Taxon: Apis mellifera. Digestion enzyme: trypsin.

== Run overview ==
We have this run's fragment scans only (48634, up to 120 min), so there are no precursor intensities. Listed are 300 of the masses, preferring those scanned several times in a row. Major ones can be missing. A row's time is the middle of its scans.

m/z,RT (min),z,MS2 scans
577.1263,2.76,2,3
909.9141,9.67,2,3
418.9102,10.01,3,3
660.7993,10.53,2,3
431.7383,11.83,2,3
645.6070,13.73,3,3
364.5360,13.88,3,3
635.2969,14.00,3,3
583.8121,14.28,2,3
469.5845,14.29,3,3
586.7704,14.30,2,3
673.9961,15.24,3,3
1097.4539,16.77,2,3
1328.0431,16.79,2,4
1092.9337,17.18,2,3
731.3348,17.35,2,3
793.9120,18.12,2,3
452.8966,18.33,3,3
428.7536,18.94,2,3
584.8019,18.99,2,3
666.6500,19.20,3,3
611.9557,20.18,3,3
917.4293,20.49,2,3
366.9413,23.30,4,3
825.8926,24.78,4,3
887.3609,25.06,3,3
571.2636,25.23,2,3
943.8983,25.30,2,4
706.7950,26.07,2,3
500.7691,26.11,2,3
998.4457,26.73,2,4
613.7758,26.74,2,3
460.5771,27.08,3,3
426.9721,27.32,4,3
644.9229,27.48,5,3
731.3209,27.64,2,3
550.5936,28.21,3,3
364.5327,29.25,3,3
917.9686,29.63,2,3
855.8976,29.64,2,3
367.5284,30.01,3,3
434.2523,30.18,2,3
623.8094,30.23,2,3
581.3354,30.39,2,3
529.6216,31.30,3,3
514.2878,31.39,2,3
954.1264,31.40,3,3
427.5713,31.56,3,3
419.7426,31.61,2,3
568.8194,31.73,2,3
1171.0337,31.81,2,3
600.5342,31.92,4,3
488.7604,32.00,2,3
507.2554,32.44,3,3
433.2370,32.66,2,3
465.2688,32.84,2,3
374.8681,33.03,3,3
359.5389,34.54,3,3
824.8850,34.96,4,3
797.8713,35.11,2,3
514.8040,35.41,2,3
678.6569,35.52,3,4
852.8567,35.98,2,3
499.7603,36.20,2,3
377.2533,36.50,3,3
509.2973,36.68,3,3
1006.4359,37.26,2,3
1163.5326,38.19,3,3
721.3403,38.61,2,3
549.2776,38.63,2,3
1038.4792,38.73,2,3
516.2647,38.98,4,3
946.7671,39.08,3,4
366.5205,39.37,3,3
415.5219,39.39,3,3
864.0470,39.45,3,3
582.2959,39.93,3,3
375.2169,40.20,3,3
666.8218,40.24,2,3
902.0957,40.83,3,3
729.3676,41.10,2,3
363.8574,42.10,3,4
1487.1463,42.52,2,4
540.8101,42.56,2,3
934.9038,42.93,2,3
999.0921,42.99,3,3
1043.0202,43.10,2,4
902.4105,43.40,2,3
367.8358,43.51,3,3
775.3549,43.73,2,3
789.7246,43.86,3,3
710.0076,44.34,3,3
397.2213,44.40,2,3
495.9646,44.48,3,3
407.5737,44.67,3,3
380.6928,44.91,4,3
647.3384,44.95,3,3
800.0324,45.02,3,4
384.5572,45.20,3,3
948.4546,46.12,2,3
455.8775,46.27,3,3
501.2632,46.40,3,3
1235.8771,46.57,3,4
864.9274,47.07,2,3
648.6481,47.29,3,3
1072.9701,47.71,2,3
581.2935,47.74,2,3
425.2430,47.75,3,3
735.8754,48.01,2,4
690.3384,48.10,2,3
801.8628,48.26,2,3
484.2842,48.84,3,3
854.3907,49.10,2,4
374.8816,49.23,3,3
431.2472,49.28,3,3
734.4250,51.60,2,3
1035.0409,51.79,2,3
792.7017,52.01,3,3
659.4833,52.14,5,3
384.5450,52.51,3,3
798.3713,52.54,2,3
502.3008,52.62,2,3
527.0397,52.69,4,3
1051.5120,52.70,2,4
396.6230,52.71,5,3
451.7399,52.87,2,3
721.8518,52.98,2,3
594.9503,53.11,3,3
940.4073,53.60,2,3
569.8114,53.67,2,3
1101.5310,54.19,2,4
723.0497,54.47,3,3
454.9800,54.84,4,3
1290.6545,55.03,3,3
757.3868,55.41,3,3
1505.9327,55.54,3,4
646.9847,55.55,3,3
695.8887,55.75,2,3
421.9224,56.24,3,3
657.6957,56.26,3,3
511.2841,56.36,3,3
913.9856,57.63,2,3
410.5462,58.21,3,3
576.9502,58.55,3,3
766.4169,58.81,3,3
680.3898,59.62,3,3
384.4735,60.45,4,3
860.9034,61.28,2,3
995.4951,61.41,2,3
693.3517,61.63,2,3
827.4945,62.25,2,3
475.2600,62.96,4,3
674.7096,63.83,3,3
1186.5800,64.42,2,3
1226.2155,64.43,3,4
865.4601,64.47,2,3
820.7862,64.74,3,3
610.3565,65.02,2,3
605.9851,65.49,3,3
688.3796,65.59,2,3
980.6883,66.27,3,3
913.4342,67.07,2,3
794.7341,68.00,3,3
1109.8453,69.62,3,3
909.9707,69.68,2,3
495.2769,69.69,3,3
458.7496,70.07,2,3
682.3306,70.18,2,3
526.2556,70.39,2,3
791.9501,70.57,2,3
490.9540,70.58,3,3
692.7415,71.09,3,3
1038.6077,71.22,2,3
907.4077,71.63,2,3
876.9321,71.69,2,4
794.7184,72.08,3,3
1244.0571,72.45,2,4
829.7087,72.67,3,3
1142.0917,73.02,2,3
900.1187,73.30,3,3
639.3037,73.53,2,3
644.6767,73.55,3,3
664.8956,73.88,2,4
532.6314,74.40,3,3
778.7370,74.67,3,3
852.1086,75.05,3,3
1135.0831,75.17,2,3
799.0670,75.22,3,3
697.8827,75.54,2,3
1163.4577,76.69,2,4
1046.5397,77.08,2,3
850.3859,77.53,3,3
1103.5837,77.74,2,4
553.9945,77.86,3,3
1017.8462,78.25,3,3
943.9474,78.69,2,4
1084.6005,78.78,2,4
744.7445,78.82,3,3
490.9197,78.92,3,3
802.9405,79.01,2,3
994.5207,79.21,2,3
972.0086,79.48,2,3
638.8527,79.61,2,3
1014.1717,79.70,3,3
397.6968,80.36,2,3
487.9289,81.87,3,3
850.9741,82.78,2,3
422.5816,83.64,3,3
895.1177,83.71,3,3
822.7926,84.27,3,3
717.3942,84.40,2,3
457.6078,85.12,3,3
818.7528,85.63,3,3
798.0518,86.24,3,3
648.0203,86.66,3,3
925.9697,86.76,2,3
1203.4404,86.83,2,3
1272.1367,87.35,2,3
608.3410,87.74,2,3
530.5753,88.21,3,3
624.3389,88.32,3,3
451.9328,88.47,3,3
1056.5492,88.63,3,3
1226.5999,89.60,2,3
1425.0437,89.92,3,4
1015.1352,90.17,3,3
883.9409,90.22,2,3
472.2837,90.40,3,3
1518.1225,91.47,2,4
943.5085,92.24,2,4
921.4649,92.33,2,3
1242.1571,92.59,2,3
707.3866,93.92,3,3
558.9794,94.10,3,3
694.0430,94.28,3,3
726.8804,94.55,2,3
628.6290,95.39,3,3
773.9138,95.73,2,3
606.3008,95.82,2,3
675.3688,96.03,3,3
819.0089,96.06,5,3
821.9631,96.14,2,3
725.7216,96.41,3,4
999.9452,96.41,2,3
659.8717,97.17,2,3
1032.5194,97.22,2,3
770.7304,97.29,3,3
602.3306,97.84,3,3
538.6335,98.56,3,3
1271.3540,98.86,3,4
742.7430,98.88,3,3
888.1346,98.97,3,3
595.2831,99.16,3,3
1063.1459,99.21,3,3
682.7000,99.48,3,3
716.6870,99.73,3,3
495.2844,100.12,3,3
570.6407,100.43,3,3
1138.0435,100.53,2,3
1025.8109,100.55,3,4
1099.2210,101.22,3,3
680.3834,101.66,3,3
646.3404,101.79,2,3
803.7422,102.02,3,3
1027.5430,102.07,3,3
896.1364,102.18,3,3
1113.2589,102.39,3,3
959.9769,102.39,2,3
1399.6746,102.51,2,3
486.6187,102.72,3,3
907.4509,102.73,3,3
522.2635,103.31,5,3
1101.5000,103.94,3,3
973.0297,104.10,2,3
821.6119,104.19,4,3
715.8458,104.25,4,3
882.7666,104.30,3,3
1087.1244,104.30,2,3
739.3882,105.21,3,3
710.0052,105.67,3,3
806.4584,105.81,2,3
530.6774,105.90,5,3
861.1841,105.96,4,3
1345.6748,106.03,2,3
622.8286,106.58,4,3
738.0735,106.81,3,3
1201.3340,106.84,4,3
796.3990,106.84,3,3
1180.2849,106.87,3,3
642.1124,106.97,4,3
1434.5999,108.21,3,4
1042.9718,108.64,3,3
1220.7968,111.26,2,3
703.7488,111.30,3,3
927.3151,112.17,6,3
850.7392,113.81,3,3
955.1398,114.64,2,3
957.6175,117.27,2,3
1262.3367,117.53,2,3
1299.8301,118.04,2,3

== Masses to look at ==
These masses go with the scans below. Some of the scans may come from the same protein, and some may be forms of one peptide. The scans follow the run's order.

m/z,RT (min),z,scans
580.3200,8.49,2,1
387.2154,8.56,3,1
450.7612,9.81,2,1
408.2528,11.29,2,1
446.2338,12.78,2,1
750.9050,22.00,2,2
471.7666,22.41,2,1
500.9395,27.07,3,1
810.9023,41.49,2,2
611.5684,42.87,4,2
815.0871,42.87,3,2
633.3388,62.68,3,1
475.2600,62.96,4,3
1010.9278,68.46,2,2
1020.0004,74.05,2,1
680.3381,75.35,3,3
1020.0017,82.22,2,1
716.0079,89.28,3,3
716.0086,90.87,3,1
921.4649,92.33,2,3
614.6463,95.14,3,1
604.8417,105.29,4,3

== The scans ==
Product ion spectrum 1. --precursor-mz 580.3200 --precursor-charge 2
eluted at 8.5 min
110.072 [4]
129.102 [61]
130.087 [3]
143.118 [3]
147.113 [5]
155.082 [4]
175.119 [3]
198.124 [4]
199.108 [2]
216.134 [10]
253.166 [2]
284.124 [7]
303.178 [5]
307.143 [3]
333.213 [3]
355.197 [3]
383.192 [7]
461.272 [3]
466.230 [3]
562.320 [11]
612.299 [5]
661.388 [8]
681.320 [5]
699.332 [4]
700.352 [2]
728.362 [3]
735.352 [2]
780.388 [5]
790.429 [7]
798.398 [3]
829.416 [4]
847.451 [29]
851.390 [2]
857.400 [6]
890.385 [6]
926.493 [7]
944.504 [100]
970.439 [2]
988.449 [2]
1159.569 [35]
Plausible peptides:
- SKPGEVTQSVK (prob. 0.99)
Explained peaks:
ion	m/z
y1	147.113
y3	333.213
y4	461.272
y5	562.320
y6	661.388
y7	790.429
y8	847.451
y9	944.504
b2	216.134
y1-H2O	129.102
y1-NH3	130.087
y9-H2O	926.493
b2-H2O	198.124
b2-NH3	199.108
internal PG	155.082
internal PGE	284.124
internal PGEV	383.192
internal PGEVTQ	612.299

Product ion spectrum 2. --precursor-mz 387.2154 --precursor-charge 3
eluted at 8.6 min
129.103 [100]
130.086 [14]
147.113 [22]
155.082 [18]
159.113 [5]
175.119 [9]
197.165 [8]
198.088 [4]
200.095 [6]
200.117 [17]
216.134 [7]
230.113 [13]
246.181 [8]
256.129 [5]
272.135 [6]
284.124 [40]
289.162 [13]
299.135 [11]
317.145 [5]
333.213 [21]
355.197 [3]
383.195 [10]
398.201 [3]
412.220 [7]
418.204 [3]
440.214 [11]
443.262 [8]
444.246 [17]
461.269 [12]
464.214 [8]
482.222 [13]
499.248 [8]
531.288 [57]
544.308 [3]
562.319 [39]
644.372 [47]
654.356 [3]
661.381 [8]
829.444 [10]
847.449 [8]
The same neutral mass as scan 1, in a different charge state and at about the same time. Recurring here: scan 1's b2, y1, y3, y4, y5, y6 and y8.
Plausible peptides:
- SKPGEVTQSVK (prob. 0.99)
Explained peaks:
ion	m/z
y1	147.113
y2	246.181
y3	333.213
y4	461.269
y5	562.319
y6	661.381
y8	847.449
b2	216.134
b5	499.248
y1-H2O	129.103
y1-NH3	130.086
y4-H2O	443.262
y4-NH3	444.246
y5-H2O	544.308
y6-NH3	644.372
y8-H2O	829.444
b5-NH3	482.222
internal PGE	284.124
internal TQS-H2O	299.135
internal TQS	317.145
internal PGEV	383.195
internal KPGE	412.220

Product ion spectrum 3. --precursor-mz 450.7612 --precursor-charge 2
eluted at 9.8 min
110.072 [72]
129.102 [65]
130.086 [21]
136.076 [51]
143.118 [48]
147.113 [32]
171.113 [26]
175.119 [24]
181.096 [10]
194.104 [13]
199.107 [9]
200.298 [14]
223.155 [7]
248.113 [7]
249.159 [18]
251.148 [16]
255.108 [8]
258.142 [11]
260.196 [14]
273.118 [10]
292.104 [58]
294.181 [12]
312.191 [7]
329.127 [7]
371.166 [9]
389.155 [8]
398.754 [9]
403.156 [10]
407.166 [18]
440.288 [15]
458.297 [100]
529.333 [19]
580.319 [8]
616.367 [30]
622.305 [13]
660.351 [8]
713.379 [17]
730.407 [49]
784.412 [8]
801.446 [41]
Plausible peptides:
- VANSAPTLK (prob. 0.99)
Explained peaks:
ion	m/z
y1	147.113
y2	260.196
y4	458.297
y5	529.333
y6	616.367
y7	730.407
y8	801.446
b2	171.113
y1-H2O	129.102
y1-NH3	130.086
y4-H2O	440.288
y7-NH3	713.379
y8-NH3	784.412
a2	143.118
internal PT-H2O	181.096
internal PT	199.107
internal ANS-H2O	255.108
internal ANS	273.118
internal PTL-H2O	294.181
internal PTL	312.191

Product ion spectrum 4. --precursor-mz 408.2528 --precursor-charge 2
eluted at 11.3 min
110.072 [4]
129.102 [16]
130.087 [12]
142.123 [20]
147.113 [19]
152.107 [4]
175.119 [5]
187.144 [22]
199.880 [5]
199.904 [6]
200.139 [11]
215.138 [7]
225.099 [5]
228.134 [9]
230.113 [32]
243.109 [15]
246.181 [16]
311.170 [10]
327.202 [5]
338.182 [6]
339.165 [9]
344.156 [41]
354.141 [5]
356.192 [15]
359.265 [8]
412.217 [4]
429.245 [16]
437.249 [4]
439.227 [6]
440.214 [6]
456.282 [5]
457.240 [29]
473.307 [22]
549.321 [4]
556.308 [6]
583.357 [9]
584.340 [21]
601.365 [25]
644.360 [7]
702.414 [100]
Plausible peptides:
- ITQNIVK (prob. 0.99)
Explained peaks:
ion	m/z
y1	147.113
y2	246.181
y3	359.265
y4	473.307
y5	601.365
y6	702.414
b2	215.138
b4	457.240
y1-H2O	129.102
y1-NH3	130.087
y4-NH3	456.282
y5-NH3	584.340
b4-H2O	439.227
b4-NH3	440.214
a2	187.144
a4	429.245
internal NI-CO	200.139
internal NI	228.134
internal TQ	230.113
internal QN	243.109
internal NIV	327.202
internal TQN	344.156
internal QNI	356.192

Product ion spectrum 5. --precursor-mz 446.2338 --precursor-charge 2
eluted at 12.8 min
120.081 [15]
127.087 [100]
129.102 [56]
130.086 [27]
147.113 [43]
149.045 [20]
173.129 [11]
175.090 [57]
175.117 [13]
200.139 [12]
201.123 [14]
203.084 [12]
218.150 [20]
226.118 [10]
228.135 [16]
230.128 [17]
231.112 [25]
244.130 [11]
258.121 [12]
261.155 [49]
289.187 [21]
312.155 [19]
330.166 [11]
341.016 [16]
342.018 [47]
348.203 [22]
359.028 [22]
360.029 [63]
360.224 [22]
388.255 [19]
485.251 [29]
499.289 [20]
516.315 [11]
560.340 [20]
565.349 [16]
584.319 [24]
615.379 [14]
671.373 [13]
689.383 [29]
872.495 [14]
Plausible peptides:
- AMESLVNK (prob. 0.99)
Explained peaks:
ion	m/z
y1	147.113
y2	261.155
y3	360.224
y5	560.340
y6	689.383
b2	203.084
y1-H2O	129.102
y1-NH3	130.086
y2-NH3	244.130
y6-H2O	671.373
a2	175.090
internal ESL-H2O	312.155
internal ESL	330.166
Likely interfering peptide: QFVQVAAK (2+, m/z 445.76): y2 218.150, y3 289.187, y4 388.255, y5 516.315, y6 615.379

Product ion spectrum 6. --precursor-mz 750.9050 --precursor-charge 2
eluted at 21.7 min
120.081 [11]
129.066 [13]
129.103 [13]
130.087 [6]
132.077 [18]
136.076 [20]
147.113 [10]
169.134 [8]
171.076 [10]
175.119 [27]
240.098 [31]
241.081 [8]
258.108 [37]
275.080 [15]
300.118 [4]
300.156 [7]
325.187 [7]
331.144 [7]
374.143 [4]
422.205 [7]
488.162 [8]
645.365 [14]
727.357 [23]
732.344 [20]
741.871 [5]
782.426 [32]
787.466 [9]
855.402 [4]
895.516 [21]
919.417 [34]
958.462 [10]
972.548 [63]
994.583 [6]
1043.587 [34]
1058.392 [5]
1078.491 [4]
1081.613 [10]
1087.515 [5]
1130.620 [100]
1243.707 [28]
Plausible peptides:
- EQISAGQEELIKR (prob. 0.99)
Explained peaks:
ion	m/z
y1	175.119
y6	787.466
y8	972.548
y9	1043.587
y10	1130.620
y11	1243.707
b2	258.108
b2-H2O	240.098
b2-NH3	241.081
internal AG	129.066

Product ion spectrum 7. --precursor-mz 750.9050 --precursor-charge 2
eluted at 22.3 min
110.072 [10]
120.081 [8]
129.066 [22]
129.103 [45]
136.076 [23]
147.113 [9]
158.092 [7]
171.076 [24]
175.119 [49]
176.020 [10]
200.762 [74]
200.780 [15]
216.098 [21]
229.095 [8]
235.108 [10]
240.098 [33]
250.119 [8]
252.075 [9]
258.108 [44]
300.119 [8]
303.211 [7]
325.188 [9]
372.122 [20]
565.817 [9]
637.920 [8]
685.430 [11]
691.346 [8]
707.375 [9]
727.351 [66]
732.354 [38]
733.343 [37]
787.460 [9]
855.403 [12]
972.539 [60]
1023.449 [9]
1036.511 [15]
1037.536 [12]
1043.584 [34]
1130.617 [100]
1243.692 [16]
The same precursor as scan 6. Shared peaks include scan 6's b2, y1, y6, y8, y9, y10 and y11.
Plausible peptides:
- EQISAGQEELIKR (prob. 0.99)
Explained peaks:
ion	m/z
y1	175.119
y2	303.211
y6	787.460
y8	972.539
y9	1043.584
y10	1130.617
y10++	565.817
y11	1243.692
b2	258.108
y1-NH3	158.092
b2-H2O	240.098
internal SAG	216.098

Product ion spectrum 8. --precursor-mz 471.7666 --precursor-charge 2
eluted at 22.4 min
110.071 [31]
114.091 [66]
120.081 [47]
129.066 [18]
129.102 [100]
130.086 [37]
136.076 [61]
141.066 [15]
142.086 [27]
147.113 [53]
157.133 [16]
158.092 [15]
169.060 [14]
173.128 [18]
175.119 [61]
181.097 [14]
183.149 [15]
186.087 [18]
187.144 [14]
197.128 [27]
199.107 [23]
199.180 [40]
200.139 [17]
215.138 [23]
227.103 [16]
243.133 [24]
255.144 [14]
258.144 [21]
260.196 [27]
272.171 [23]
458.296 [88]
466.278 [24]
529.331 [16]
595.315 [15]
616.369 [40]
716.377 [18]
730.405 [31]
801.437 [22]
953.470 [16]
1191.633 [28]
Compared with scan 3, the neutral mass is about 42.01 Da heavier. Shared peaks include that scan's y1, y2, y4, y5, y6, y7 and y8.
Plausible peptides:
- [Acetyl]-VANSAPTLK (prob. 0.99)
Explained peaks:
ion	m/z
y1	147.113
y2	260.196
y4	458.296
y5	529.331
y6	616.369
y7	730.405
y8	801.437
b1	142.086
y1-H2O	129.102
y1-NH3	130.086
a1	114.091

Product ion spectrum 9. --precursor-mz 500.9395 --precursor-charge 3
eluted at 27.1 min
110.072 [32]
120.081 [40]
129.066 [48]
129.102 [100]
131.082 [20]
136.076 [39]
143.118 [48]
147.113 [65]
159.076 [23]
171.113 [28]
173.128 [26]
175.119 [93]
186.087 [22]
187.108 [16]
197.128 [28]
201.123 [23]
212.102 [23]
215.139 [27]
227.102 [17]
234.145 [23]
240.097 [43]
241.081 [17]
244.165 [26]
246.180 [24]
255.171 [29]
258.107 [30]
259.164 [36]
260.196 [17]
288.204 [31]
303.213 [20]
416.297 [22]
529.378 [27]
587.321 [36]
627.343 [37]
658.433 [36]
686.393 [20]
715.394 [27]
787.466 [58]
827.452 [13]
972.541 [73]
Same neutral mass as scan 6, in a different charge state, but 5 min later. Shared peaks include that scan's b2, y1, y6 and y8.
Plausible peptides:
- EQISAGQEELIKR (prob. 0.99)
Explained peaks:
ion	m/z
y1	175.119
y2	303.213
y3	416.297
y4	529.378
y5	658.433
y6	787.466
y8	972.541
y12++	686.393
b2	258.107
b2-H2O	240.097
b2-NH3	241.081

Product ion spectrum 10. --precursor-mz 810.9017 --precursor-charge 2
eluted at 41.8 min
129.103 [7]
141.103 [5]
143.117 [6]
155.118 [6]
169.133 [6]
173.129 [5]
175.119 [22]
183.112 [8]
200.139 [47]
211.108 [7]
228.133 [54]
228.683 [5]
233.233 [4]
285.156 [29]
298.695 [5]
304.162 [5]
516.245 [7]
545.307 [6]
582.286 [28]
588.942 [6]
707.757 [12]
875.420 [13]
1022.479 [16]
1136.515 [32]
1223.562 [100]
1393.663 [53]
Plausible peptides:
- NIGISNFNSEQIER (prob. 0.99)
Explained peaks:
ion	m/z
y1	175.119
y2	304.162
y4	545.307
y7	875.420
y8	1022.479
y9	1136.515
y10	1223.562
y12	1393.663
b2	228.133
b3	285.156
b2-NH3	211.108
b6-NH3	582.286
a2	200.139

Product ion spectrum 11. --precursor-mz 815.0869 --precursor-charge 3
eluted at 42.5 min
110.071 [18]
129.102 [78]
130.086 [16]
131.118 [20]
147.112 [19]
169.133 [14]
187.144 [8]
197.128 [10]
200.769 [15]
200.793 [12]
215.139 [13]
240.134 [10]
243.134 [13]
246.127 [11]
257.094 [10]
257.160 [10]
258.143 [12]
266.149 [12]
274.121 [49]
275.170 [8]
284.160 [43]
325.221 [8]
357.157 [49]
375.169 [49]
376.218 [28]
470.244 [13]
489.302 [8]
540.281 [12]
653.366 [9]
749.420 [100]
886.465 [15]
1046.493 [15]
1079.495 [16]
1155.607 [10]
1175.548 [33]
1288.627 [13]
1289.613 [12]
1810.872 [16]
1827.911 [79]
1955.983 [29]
Plausible peptides:
- IC[Carbamidomethyl]TIKPVTNQIEC[Carbamidomethyl]HPYLTQK (prob. 0.99)
Explained peaks:
ion	m/z
y1	147.112
y2	275.170
y3	376.218
y4	489.302
y6	749.420
y7	886.465
y8	1046.493
y9	1175.548
y10	1288.627
y15	1827.911
y16	1955.983
b2	274.121
b3	375.169
b10	1155.607
y1-H2O	129.102
y1-NH3	130.086
y2-H2O	257.160
y2-NH3	258.143
y15-NH3	1810.872
b3-H2O	357.157
b4-H2O	470.244
a2	246.127
internal PV-CO	169.133
internal TI-CO	187.144
internal PV	197.128
internal TI	215.139
internal IE	243.134
internal KPV	325.221
imm H	110.071

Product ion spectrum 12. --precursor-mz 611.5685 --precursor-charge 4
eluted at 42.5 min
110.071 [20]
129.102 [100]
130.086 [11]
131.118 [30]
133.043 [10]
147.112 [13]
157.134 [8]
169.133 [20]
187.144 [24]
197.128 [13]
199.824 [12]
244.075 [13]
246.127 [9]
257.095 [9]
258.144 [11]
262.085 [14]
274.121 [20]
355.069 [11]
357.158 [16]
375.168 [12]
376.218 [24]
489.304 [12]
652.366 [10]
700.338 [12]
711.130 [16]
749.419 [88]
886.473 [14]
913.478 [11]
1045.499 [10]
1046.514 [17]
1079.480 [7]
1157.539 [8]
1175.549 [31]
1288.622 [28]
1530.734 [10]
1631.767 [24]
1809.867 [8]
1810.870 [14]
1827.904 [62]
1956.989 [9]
The same neutral mass as scan 11, in a different charge state and at about the same time. Recurring here: that scan's y3, y4, y6, y7, y8, y9, y10 and y15.
Plausible peptides:
- IC[Carbamidomethyl]TIKPVTNQIEC[Carbamidomethyl]HPYLTQK (prob. 0.99)
Explained peaks:
ion	m/z
y1	147.112
y3	376.218
y4	489.304
y5	652.366
y6	749.419
y7	886.473
y8	1046.514
y9	1175.549
y10	1288.622
y12	1530.734
y13	1631.767
y15	1827.904
b2	274.121
b3	375.168
y1-H2O	129.102
y1-NH3	130.086
y2-NH3	258.144
y9-H2O	1157.539
y11-NH3++	700.338
y15-NH3	1810.870
b3-H2O	357.158
a2	246.127
internal PV-CO	169.133
internal PV	197.128
internal C[Carbamidomethyl]T-H2O	244.075
internal C[Carbamidomethyl]T	262.085
imm H	110.071
imm C(cam)	133.043

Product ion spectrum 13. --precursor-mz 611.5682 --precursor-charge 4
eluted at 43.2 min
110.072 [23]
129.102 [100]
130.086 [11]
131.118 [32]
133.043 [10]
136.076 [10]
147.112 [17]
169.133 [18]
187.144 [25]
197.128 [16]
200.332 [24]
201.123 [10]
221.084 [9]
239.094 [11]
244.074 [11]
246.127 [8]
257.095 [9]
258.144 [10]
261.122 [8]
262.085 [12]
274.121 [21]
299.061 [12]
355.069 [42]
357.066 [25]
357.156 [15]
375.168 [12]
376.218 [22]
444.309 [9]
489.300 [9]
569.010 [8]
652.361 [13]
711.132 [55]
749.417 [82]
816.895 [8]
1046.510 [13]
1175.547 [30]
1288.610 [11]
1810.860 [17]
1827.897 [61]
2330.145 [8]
Same precursor as scan 12. Shared peaks include that scan's y1, y3, y4, y5, y6, y8, y9 and y15.
Plausible peptides:
- IC[Carbamidomethyl]TIKPVTNQIEC[Carbamidomethyl]HPYLTQK (prob. 0.99)
Explained peaks:
ion	m/z
y1	147.112
y3	376.218
y4	489.300
y5	652.361
y6	749.417
y8	1046.510
y9	1175.547
y15	1827.897
y19	2330.145
b2	274.121
b3	375.168
y1-H2O	129.102
y1-NH3	130.086
y2-NH3	258.144
y15-NH3	1810.860
b3-H2O	357.156
a2	246.127
internal PV-CO	169.133
internal PV	197.128
internal VT	201.123
internal C[Carbamidomethyl]T-H2O	244.074
internal PY	261.122
internal C[Carbamidomethyl]T	262.085
imm H	110.072
imm C(cam)	133.043
imm Y	136.076

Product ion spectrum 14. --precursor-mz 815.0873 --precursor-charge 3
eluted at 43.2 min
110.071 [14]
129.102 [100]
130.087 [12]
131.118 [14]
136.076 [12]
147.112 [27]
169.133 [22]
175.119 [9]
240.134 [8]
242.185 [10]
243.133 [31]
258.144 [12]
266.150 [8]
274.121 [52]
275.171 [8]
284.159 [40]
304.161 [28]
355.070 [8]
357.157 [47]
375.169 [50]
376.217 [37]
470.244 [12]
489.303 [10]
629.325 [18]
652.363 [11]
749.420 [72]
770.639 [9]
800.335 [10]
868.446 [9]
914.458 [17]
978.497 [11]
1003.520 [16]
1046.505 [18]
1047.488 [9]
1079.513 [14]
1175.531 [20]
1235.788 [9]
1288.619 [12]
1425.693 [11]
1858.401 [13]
The same precursor as scan 11. Shared peaks include scan 11's y1, y2, y3, y4, y6, y8, y9 and y10.
Plausible peptides:
- IC[Carbamidomethyl]TIKPVTNQIEC[Carbamidomethyl]HPYLTQK (prob. 0.99)
Explained peaks:
ion	m/z
y1	147.112
y2	275.171
y3	376.217
y4	489.303
y5	652.363
y6	749.420
y8	1046.505
y9	1175.531
y10	1288.619
y15++	914.458
y16++	978.497
b2	274.121
b3	375.169
y1-H2O	129.102
y1-NH3	130.087
y2-NH3	258.144
b3-H2O	357.157
b4-H2O	470.244
internal IK	242.185
internal IE	243.133
imm H	110.071
imm Y	136.076

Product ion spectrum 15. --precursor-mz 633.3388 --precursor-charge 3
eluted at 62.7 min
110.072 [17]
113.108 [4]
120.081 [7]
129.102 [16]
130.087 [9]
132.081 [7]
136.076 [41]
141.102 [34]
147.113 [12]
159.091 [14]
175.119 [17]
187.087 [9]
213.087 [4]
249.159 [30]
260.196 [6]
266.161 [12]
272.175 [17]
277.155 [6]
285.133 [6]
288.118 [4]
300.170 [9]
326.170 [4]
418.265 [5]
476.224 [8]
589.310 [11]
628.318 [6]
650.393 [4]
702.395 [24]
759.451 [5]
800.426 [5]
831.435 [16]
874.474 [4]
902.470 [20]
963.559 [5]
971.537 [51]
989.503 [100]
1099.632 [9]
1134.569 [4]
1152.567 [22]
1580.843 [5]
Plausible peptides:
- LWNTFHKPDLVESAIK (prob. 0.90)
Explained peaks:
ion	m/z
y1	147.113
y2	260.196
y4	418.265
y9	971.537
y10	1099.632
b2	300.170
y1-H2O	129.102
y1-NH3	130.087
y14-H2O	1580.843
a2	272.175
internal ESA	288.118
internal PDL	326.170
imm H	110.072
imm F	120.081
imm W	159.091

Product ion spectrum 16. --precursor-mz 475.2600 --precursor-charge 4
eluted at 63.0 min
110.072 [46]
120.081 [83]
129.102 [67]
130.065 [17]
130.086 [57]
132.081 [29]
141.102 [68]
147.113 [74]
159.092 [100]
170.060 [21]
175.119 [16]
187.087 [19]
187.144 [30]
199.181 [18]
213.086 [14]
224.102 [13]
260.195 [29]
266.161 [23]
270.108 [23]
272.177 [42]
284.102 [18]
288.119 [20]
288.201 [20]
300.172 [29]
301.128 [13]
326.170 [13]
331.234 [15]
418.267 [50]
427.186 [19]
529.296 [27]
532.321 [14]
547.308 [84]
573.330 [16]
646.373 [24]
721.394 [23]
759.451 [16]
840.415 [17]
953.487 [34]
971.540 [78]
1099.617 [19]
Same neutral mass as scan 15, in a different charge state and at about the same time. Shared peaks include scan 15's b2, y1, y2, y4, y9 and y10.
Plausible peptides:
- LWNTFHKPDLVESAIK (prob. 0.99)
Explained peaks:
ion	m/z
y1	147.113
y2	260.195
y3	331.234
y4	418.267
y5	547.308
y6	646.373
y7	759.451
y9	971.540
y10	1099.617
b2	300.172
y1-H2O	129.102
y1-NH3	130.086
y5-H2O	529.296
a2	272.177
internal PD	213.086
internal HK	266.161
internal ESA-H2O	270.108
internal ESA	288.119
internal WN	301.128
internal PDL	326.170
imm H	110.072
imm F	120.081
imm W	159.092

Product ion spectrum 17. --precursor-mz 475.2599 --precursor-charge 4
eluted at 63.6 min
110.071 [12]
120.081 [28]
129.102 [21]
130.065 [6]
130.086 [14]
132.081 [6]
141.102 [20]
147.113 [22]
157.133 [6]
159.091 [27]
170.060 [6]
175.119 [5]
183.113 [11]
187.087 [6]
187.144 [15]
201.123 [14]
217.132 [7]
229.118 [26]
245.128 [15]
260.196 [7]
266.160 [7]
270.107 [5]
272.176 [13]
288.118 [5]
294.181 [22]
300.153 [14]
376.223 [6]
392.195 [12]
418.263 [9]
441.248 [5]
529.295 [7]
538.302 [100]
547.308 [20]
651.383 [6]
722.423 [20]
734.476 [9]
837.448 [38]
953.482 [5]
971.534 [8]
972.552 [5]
Same precursor as scan 16. Recurring here: scan 16's y1, y2, y4, y5 and y9.
Plausible peptides:
- LWNTFHKPDLVESAIK (prob. 0.90)
Explained peaks:
ion	m/z
y1	147.113
y2	260.196
y4	418.263
y5	547.308
y9	971.534
y1-H2O	129.102
y1-NH3	130.086
y4-NH3++	201.123
y5-H2O	529.295
a2	272.176
internal ESA-H2O	270.107
internal ESA	288.118
imm H	110.071
imm F	120.081
imm W	159.091

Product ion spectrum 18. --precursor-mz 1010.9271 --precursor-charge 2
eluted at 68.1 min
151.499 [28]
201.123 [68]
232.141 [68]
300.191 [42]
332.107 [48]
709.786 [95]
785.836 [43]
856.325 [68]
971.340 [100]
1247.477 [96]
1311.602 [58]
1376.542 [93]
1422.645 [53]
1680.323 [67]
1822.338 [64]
Plausible peptides:
- LSSEDIEYIDSFDC[Carbamidomethyl]N[Deamidated]GR (prob. 0.90)
Explained peaks:
ion	m/z
y2	232.141
y7	856.325
y8	971.340
y11	1376.542
b2	201.123
internal SED	332.107

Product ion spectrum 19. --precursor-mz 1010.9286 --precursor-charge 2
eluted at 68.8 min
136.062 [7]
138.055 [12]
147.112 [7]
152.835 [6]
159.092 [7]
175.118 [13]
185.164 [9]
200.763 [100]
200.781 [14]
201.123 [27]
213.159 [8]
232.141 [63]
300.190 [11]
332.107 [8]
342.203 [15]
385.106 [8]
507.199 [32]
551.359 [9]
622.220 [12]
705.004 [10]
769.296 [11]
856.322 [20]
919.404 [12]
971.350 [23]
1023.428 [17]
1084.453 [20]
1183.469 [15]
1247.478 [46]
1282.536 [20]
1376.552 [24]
The same precursor as scan 18. Shared peaks include scan 18's b2, y2, y7, y8 and y11.
Plausible peptides:
- LSSEDIEYIDSFDC[Carbamidomethyl]N[Deamidated]GR (prob. 0.99)
Explained peaks:
ion	m/z
y1	175.118
y2	232.141
y4	507.199
y5	622.220
y6	769.296
y7	856.322
y8	971.350
y9	1084.453
y10	1247.478
y11	1376.552
b2	201.123
b8-H2O	919.404
internal SED	332.107

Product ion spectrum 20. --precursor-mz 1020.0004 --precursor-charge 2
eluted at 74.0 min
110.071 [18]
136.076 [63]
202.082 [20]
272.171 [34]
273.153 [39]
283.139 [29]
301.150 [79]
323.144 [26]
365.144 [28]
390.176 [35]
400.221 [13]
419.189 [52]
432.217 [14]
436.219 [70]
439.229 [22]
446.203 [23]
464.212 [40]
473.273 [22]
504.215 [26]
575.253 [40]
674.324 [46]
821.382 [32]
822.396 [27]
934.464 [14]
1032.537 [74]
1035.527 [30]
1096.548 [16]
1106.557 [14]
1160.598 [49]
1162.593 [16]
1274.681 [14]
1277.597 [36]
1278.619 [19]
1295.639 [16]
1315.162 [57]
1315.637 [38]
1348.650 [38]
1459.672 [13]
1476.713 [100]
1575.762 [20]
Plausible peptides:
- YSGGVVGAAGNATLFVANHAY (prob. 0.99)
Explained peaks:
ion	m/z
y3	390.176
y4	504.215
y5	575.253
y6	674.324
y7	821.382
y8	934.464
y9	1035.527
y10	1106.557
y12	1277.597
y13	1348.650
y15	1476.713
y16	1575.762
b4	365.144
b5	464.212
y15-NH3	1459.672
b5-H2O	446.203
a5	436.219
internal SGG	202.082
internal SGGV	301.150
internal ANH	323.144
imm H	110.071
imm Y	136.076

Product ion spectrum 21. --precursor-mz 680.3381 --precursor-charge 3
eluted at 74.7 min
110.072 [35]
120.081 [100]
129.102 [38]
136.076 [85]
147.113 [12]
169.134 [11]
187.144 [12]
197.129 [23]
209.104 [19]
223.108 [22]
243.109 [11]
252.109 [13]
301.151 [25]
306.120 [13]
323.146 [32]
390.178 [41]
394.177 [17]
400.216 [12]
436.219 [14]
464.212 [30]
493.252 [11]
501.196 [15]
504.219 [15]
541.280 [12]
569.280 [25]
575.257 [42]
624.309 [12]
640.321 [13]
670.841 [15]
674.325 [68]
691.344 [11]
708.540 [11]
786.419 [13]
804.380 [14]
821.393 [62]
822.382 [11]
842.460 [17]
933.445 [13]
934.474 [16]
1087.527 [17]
Same neutral mass as scan 20, in a different charge state. Shared peaks include that scan's b5, y3, y4, y5, y6, y7 and y8.
Plausible peptides:
- YSGGVVGAAGNATLFVANHAY (prob. 0.90)
Explained peaks:
ion	m/z
y3	390.178
y4	504.219
y5	575.257
y6	674.325
y7	821.393
y8	934.474
b5	464.212
b8	691.344
b11	933.445
y7-NH3	804.380
b13-H2O	1087.527
a2	223.108
a5	436.219
internal HA	209.104
internal AGN	243.109
internal NH	252.109
internal SGGV	301.151
internal ANH	323.146
internal NATL	400.216
imm H	110.072
imm F	120.081
imm Y	136.076

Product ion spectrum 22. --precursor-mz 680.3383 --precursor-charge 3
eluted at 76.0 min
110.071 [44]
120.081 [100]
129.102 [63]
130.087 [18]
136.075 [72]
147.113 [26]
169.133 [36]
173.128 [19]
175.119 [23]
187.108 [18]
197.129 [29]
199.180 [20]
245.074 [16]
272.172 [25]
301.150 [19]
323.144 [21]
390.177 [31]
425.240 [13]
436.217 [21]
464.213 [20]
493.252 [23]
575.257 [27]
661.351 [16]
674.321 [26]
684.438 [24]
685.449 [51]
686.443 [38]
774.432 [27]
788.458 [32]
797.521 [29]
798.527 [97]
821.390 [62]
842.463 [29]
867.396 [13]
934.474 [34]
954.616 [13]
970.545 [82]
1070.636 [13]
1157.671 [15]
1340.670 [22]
The same precursor as scan 21. The peaks in common include that scan's b5, y3, y5, y6, y7 and y8.
Plausible peptides:
- YSGGVVGAAGNATLFVANHAY (prob. 0.90)
Explained peaks:
ion	m/z
y3	390.177
y5	575.257
y6	674.321
y7	821.390
y8	934.474
b5	464.213
a5	436.217
internal SGGV	301.150
internal ANH	323.144
imm H	110.071
imm F	120.081
imm Y	136.075

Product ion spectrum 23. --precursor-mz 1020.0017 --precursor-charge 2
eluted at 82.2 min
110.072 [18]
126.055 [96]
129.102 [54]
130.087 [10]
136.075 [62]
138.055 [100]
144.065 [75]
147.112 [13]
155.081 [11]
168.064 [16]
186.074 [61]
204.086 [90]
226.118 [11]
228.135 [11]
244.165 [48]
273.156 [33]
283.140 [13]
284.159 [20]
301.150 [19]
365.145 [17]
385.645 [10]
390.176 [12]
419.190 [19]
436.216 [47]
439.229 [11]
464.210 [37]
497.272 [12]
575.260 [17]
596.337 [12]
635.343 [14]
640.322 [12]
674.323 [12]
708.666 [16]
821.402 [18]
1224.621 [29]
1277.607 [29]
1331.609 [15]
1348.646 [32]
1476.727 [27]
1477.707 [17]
The same precursor as scan 20, but 8 min later. The peaks in common include scan 20's b5, y3, y5, y6, y7, y12, y13 and y15.
Plausible peptides:
- YSGGVVGAAGNATLFVANHAY (prob. 0.90)
Explained peaks:
ion	m/z
y3	390.176
y5	575.260
y6	674.323
y7	821.402
y12	1277.607
y13	1348.646
y15	1476.727
b4	365.145
b5	464.210
a5	436.216
internal VGA	228.135
internal SGGV	301.150
imm H	110.072
imm Y	136.075

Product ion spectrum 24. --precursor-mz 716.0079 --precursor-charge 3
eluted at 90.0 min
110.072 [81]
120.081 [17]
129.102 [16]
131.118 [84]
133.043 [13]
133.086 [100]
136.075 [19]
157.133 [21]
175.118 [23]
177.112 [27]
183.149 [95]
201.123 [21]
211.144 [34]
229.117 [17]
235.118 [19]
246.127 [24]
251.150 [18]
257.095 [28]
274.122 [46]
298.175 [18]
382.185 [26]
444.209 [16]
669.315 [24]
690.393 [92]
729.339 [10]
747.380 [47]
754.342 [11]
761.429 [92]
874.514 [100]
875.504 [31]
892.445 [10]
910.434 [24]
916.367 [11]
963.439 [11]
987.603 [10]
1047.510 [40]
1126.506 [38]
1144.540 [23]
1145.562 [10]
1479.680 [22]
Plausible peptides:
- IC[Carbamidomethyl]PLSGSEASPHYPFHISF (prob. 0.90)
Explained peaks:
ion	m/z
y6	747.380
y7	910.434
y8	1047.510
y9	1144.540
b2	274.122
y7-H2O	892.445
a2	246.127
internal PLS	298.175
internal PFH	382.185
imm H	110.072
imm F	120.081
imm C(cam)	133.043
imm Y	136.075

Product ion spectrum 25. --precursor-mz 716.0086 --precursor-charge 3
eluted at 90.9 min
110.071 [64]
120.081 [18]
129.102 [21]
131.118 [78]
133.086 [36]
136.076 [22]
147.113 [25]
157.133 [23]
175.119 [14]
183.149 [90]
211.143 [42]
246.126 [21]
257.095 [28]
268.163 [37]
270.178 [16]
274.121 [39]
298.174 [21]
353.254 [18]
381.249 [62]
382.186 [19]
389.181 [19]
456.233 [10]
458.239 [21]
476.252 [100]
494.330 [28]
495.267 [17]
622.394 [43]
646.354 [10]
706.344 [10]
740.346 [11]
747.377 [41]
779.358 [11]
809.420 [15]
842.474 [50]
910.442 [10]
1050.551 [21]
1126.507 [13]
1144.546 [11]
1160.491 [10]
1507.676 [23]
Same precursor as scan 24. Recurring here: scan 24's b2, y6, y7 and y9.
Plausible peptides:
- IC[Carbamidomethyl]PLSGSEASPHYPFHISF (prob. 0.60)
Explained peaks:
ion	m/z
y6	747.377
y7	910.442
y9	1144.546
b2	274.121
y14-H2O++	779.358
a2	246.126
internal PLS	298.174
internal PFH	382.186
imm H	110.071
imm F	120.081
imm Y	136.076

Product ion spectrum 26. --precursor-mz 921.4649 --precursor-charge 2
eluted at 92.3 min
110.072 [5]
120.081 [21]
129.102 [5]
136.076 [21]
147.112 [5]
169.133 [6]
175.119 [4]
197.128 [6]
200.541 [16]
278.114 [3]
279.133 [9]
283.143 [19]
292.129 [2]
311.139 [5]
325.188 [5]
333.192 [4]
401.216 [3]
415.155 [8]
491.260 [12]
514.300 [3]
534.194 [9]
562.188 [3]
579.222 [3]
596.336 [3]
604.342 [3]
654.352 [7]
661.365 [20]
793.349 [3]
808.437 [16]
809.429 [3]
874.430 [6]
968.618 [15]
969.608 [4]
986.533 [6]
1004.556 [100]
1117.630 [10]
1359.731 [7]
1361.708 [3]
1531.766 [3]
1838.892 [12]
Plausible peptides:
- FYNGNEIPVFGLGTWK (prob. 0.99)
Explained peaks:
ion	m/z
y1	147.112
y2	333.192
y4	491.260
y5	604.342
y6	661.365
y7	808.437
y9	1004.556
y10	1117.630
y14	1531.766
b2	311.139
y1-H2O	129.102
y9-H2O	986.533
b5-NH3	579.222
a2	283.143
internal PV-CO	169.133
internal PV	197.128
internal YN	278.114
internal PVFG	401.216
internal NGNE	415.155
internal PVFGL	514.300
imm F	120.081
imm Y	136.076

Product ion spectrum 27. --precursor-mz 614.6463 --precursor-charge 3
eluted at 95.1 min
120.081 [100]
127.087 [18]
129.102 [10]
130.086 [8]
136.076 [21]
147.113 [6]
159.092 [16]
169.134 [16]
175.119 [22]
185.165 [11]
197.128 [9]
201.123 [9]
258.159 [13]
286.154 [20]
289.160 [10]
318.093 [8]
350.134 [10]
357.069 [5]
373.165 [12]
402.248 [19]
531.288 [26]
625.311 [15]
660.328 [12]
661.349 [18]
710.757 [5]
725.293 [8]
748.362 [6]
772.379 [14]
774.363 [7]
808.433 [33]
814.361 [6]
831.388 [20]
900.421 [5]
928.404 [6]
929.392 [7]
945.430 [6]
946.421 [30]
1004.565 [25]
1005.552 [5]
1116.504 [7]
Same neutral mass as scan 26, at another charge, but 3 min later. The peaks in common include that scan's y1, y7 and y9.
Plausible peptides:
- FYNGNEIPVFGLGTWK (prob. 0.90)
Explained peaks:
ion	m/z
y1	147.113
y7	808.433
y9	1004.565
b6	725.293
y1-H2O	129.102
y1-NH3	130.086
imm F	120.081
imm Y	136.076
imm W	159.092

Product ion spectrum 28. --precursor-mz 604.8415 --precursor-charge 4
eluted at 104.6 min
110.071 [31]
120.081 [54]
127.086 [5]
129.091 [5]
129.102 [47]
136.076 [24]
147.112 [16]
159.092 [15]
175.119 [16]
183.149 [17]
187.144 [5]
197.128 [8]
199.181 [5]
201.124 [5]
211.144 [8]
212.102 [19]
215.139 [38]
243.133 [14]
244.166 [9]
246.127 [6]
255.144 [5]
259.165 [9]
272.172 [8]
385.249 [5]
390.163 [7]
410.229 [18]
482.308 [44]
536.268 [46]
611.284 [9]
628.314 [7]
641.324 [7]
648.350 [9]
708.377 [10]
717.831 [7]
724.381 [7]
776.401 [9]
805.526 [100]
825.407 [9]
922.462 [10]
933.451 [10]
Plausible peptides:
- IEPNYGTLLMVDHKPLIPLPR (prob. 0.90)
Explained peaks:
ion	m/z
y1	175.119
y2	272.172
y4	482.308
y7	805.526
b2	243.133
y2-NH3	255.144
a2	215.139
internal PL-CO	183.149
internal PL	211.144
internal PN	212.102
imm H	110.071
imm Y	136.076

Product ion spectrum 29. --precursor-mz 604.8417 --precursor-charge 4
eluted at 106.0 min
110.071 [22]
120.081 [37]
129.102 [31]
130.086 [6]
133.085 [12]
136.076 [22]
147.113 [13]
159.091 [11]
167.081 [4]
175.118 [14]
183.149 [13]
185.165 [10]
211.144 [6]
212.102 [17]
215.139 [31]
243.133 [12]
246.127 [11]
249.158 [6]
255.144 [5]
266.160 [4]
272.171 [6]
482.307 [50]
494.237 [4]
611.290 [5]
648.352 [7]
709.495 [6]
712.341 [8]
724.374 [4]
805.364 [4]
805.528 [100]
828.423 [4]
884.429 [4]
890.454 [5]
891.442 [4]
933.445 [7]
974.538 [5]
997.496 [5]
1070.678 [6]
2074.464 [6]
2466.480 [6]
Same precursor as scan 28. The peaks in common include scan 28's b2, y1, y2, y4 and y7.
Plausible peptides:
- IEPNYGTLLMVDHKPLIPLPR (prob. 0.90)
Explained peaks:
ion	m/z
y1	175.118
y2	272.171
y4	482.307
y7	805.528
y9	1070.678
b2	243.133
y2-NH3	255.144
a2	215.139
internal PL-CO	183.149
internal PL	211.144
internal PN	212.102
internal HK	266.160
imm H	110.071
imm Y	136.076

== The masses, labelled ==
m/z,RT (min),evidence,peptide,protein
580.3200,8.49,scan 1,SKPGEVTQSVK,Aldose reductase (A0A7M7RB96)
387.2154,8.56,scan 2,SKPGEVTQSVK,Aldose reductase (A0A7M7RB96)
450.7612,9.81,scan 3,VANSAPTLK,Aldose reductase (A0A7M7RB96)
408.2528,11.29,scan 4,ITQNIVK,Aldose reductase (A0A7M7RB96)
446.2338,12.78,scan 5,AMESLVNK,Aldose reductase (A0A7M7RB96)
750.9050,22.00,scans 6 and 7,EQISAGQEELIKR,Fructose-bisphosphate aldolase (A0A7M7R9E8)
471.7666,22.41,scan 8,[Acetyl]-VANSAPTLK,Aldose reductase (A0A7M7RB96)
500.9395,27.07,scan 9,EQISAGQEELIKR,Fructose-bisphosphate aldolase (A0A7M7R9E8)
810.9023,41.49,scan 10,NIGISNFNSEQIER,Aldose reductase (A0A7M7RB96)
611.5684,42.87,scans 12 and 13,IC[Carbamidomethyl]TIKPVTNQIEC[Carbamidomethyl]HPYLTQK,Aldose reductase (A0A7M7RB96)
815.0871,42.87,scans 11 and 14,IC[Carbamidomethyl]TIKPVTNQIEC[Carbamidomethyl]HPYLTQK,Aldose reductase (A0A7M7RB96)
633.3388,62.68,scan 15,LWNTFHKPDLVESAIK,Aldose reductase (A0A7M7RB96)
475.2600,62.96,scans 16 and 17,LWNTFHKPDLVESAIK,Aldose reductase (A0A7M7RB96)
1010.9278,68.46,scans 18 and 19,LSSEDIEYIDSFDC[Carbamidomethyl]N[Deamidated]GR,Aldose reductase (A0A7M7RB96)
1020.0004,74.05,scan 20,YSGGVVGAAGNATLFVANHAY,Fructose-bisphosphate aldolase (A0A7M7R9E8)
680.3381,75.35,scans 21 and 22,YSGGVVGAAGNATLFVANHAY,Fructose-bisphosphate aldolase (A0A7M7R9E8)
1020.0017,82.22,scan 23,YSGGVVGAAGNATLFVANHAY,Fructose-bisphosphate aldolase (A0A7M7R9E8)
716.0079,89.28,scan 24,IC[Carbamidomethyl]PLSGSEASPHYPFHISF,Aldose reductase (A0A7M7RB96)
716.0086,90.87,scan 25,IC[Carbamidomethyl]PLSGSEASPHYPFHISF (uncertain),"Aldose reductase (A0A7M7RB96), if the peptide is right"
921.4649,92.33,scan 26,FYNGNEIPVFGLGTWK,Aldose reductase (A0A7M7RB96)
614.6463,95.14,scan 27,FYNGNEIPVFGLGTWK,Aldose reductase (A0A7M7RB96)
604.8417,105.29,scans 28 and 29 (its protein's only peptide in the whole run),IEPNYGTLLMVDHKPLIPLPR,Uncharacterized protein LOC725171 (A0A7M7LRI7) (rests on one peptide)

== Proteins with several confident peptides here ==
- Scans 1, 2, 3, 4, 5, 8, 10, 11, 12, 13, 14, 15, 16, 17, 18, 19, 24, 26 and 27: 10 peptides of Aldose reductase (551968, A0A7M7RB96). These scans cover residues 2-37, 67-73, 83-98, 148-155, 160-173, 177-196 and 283-318 of its 318 residues. Scan 25 may belong here too.
- Scans 6, 7, 9, 20, 21, 22 and 23: 2 peptides of Fructose-bisphosphate aldolase (LOC550785, A0A7M7R9E8). These scans cover residues 321-333 and 345-365 of its 365 residues.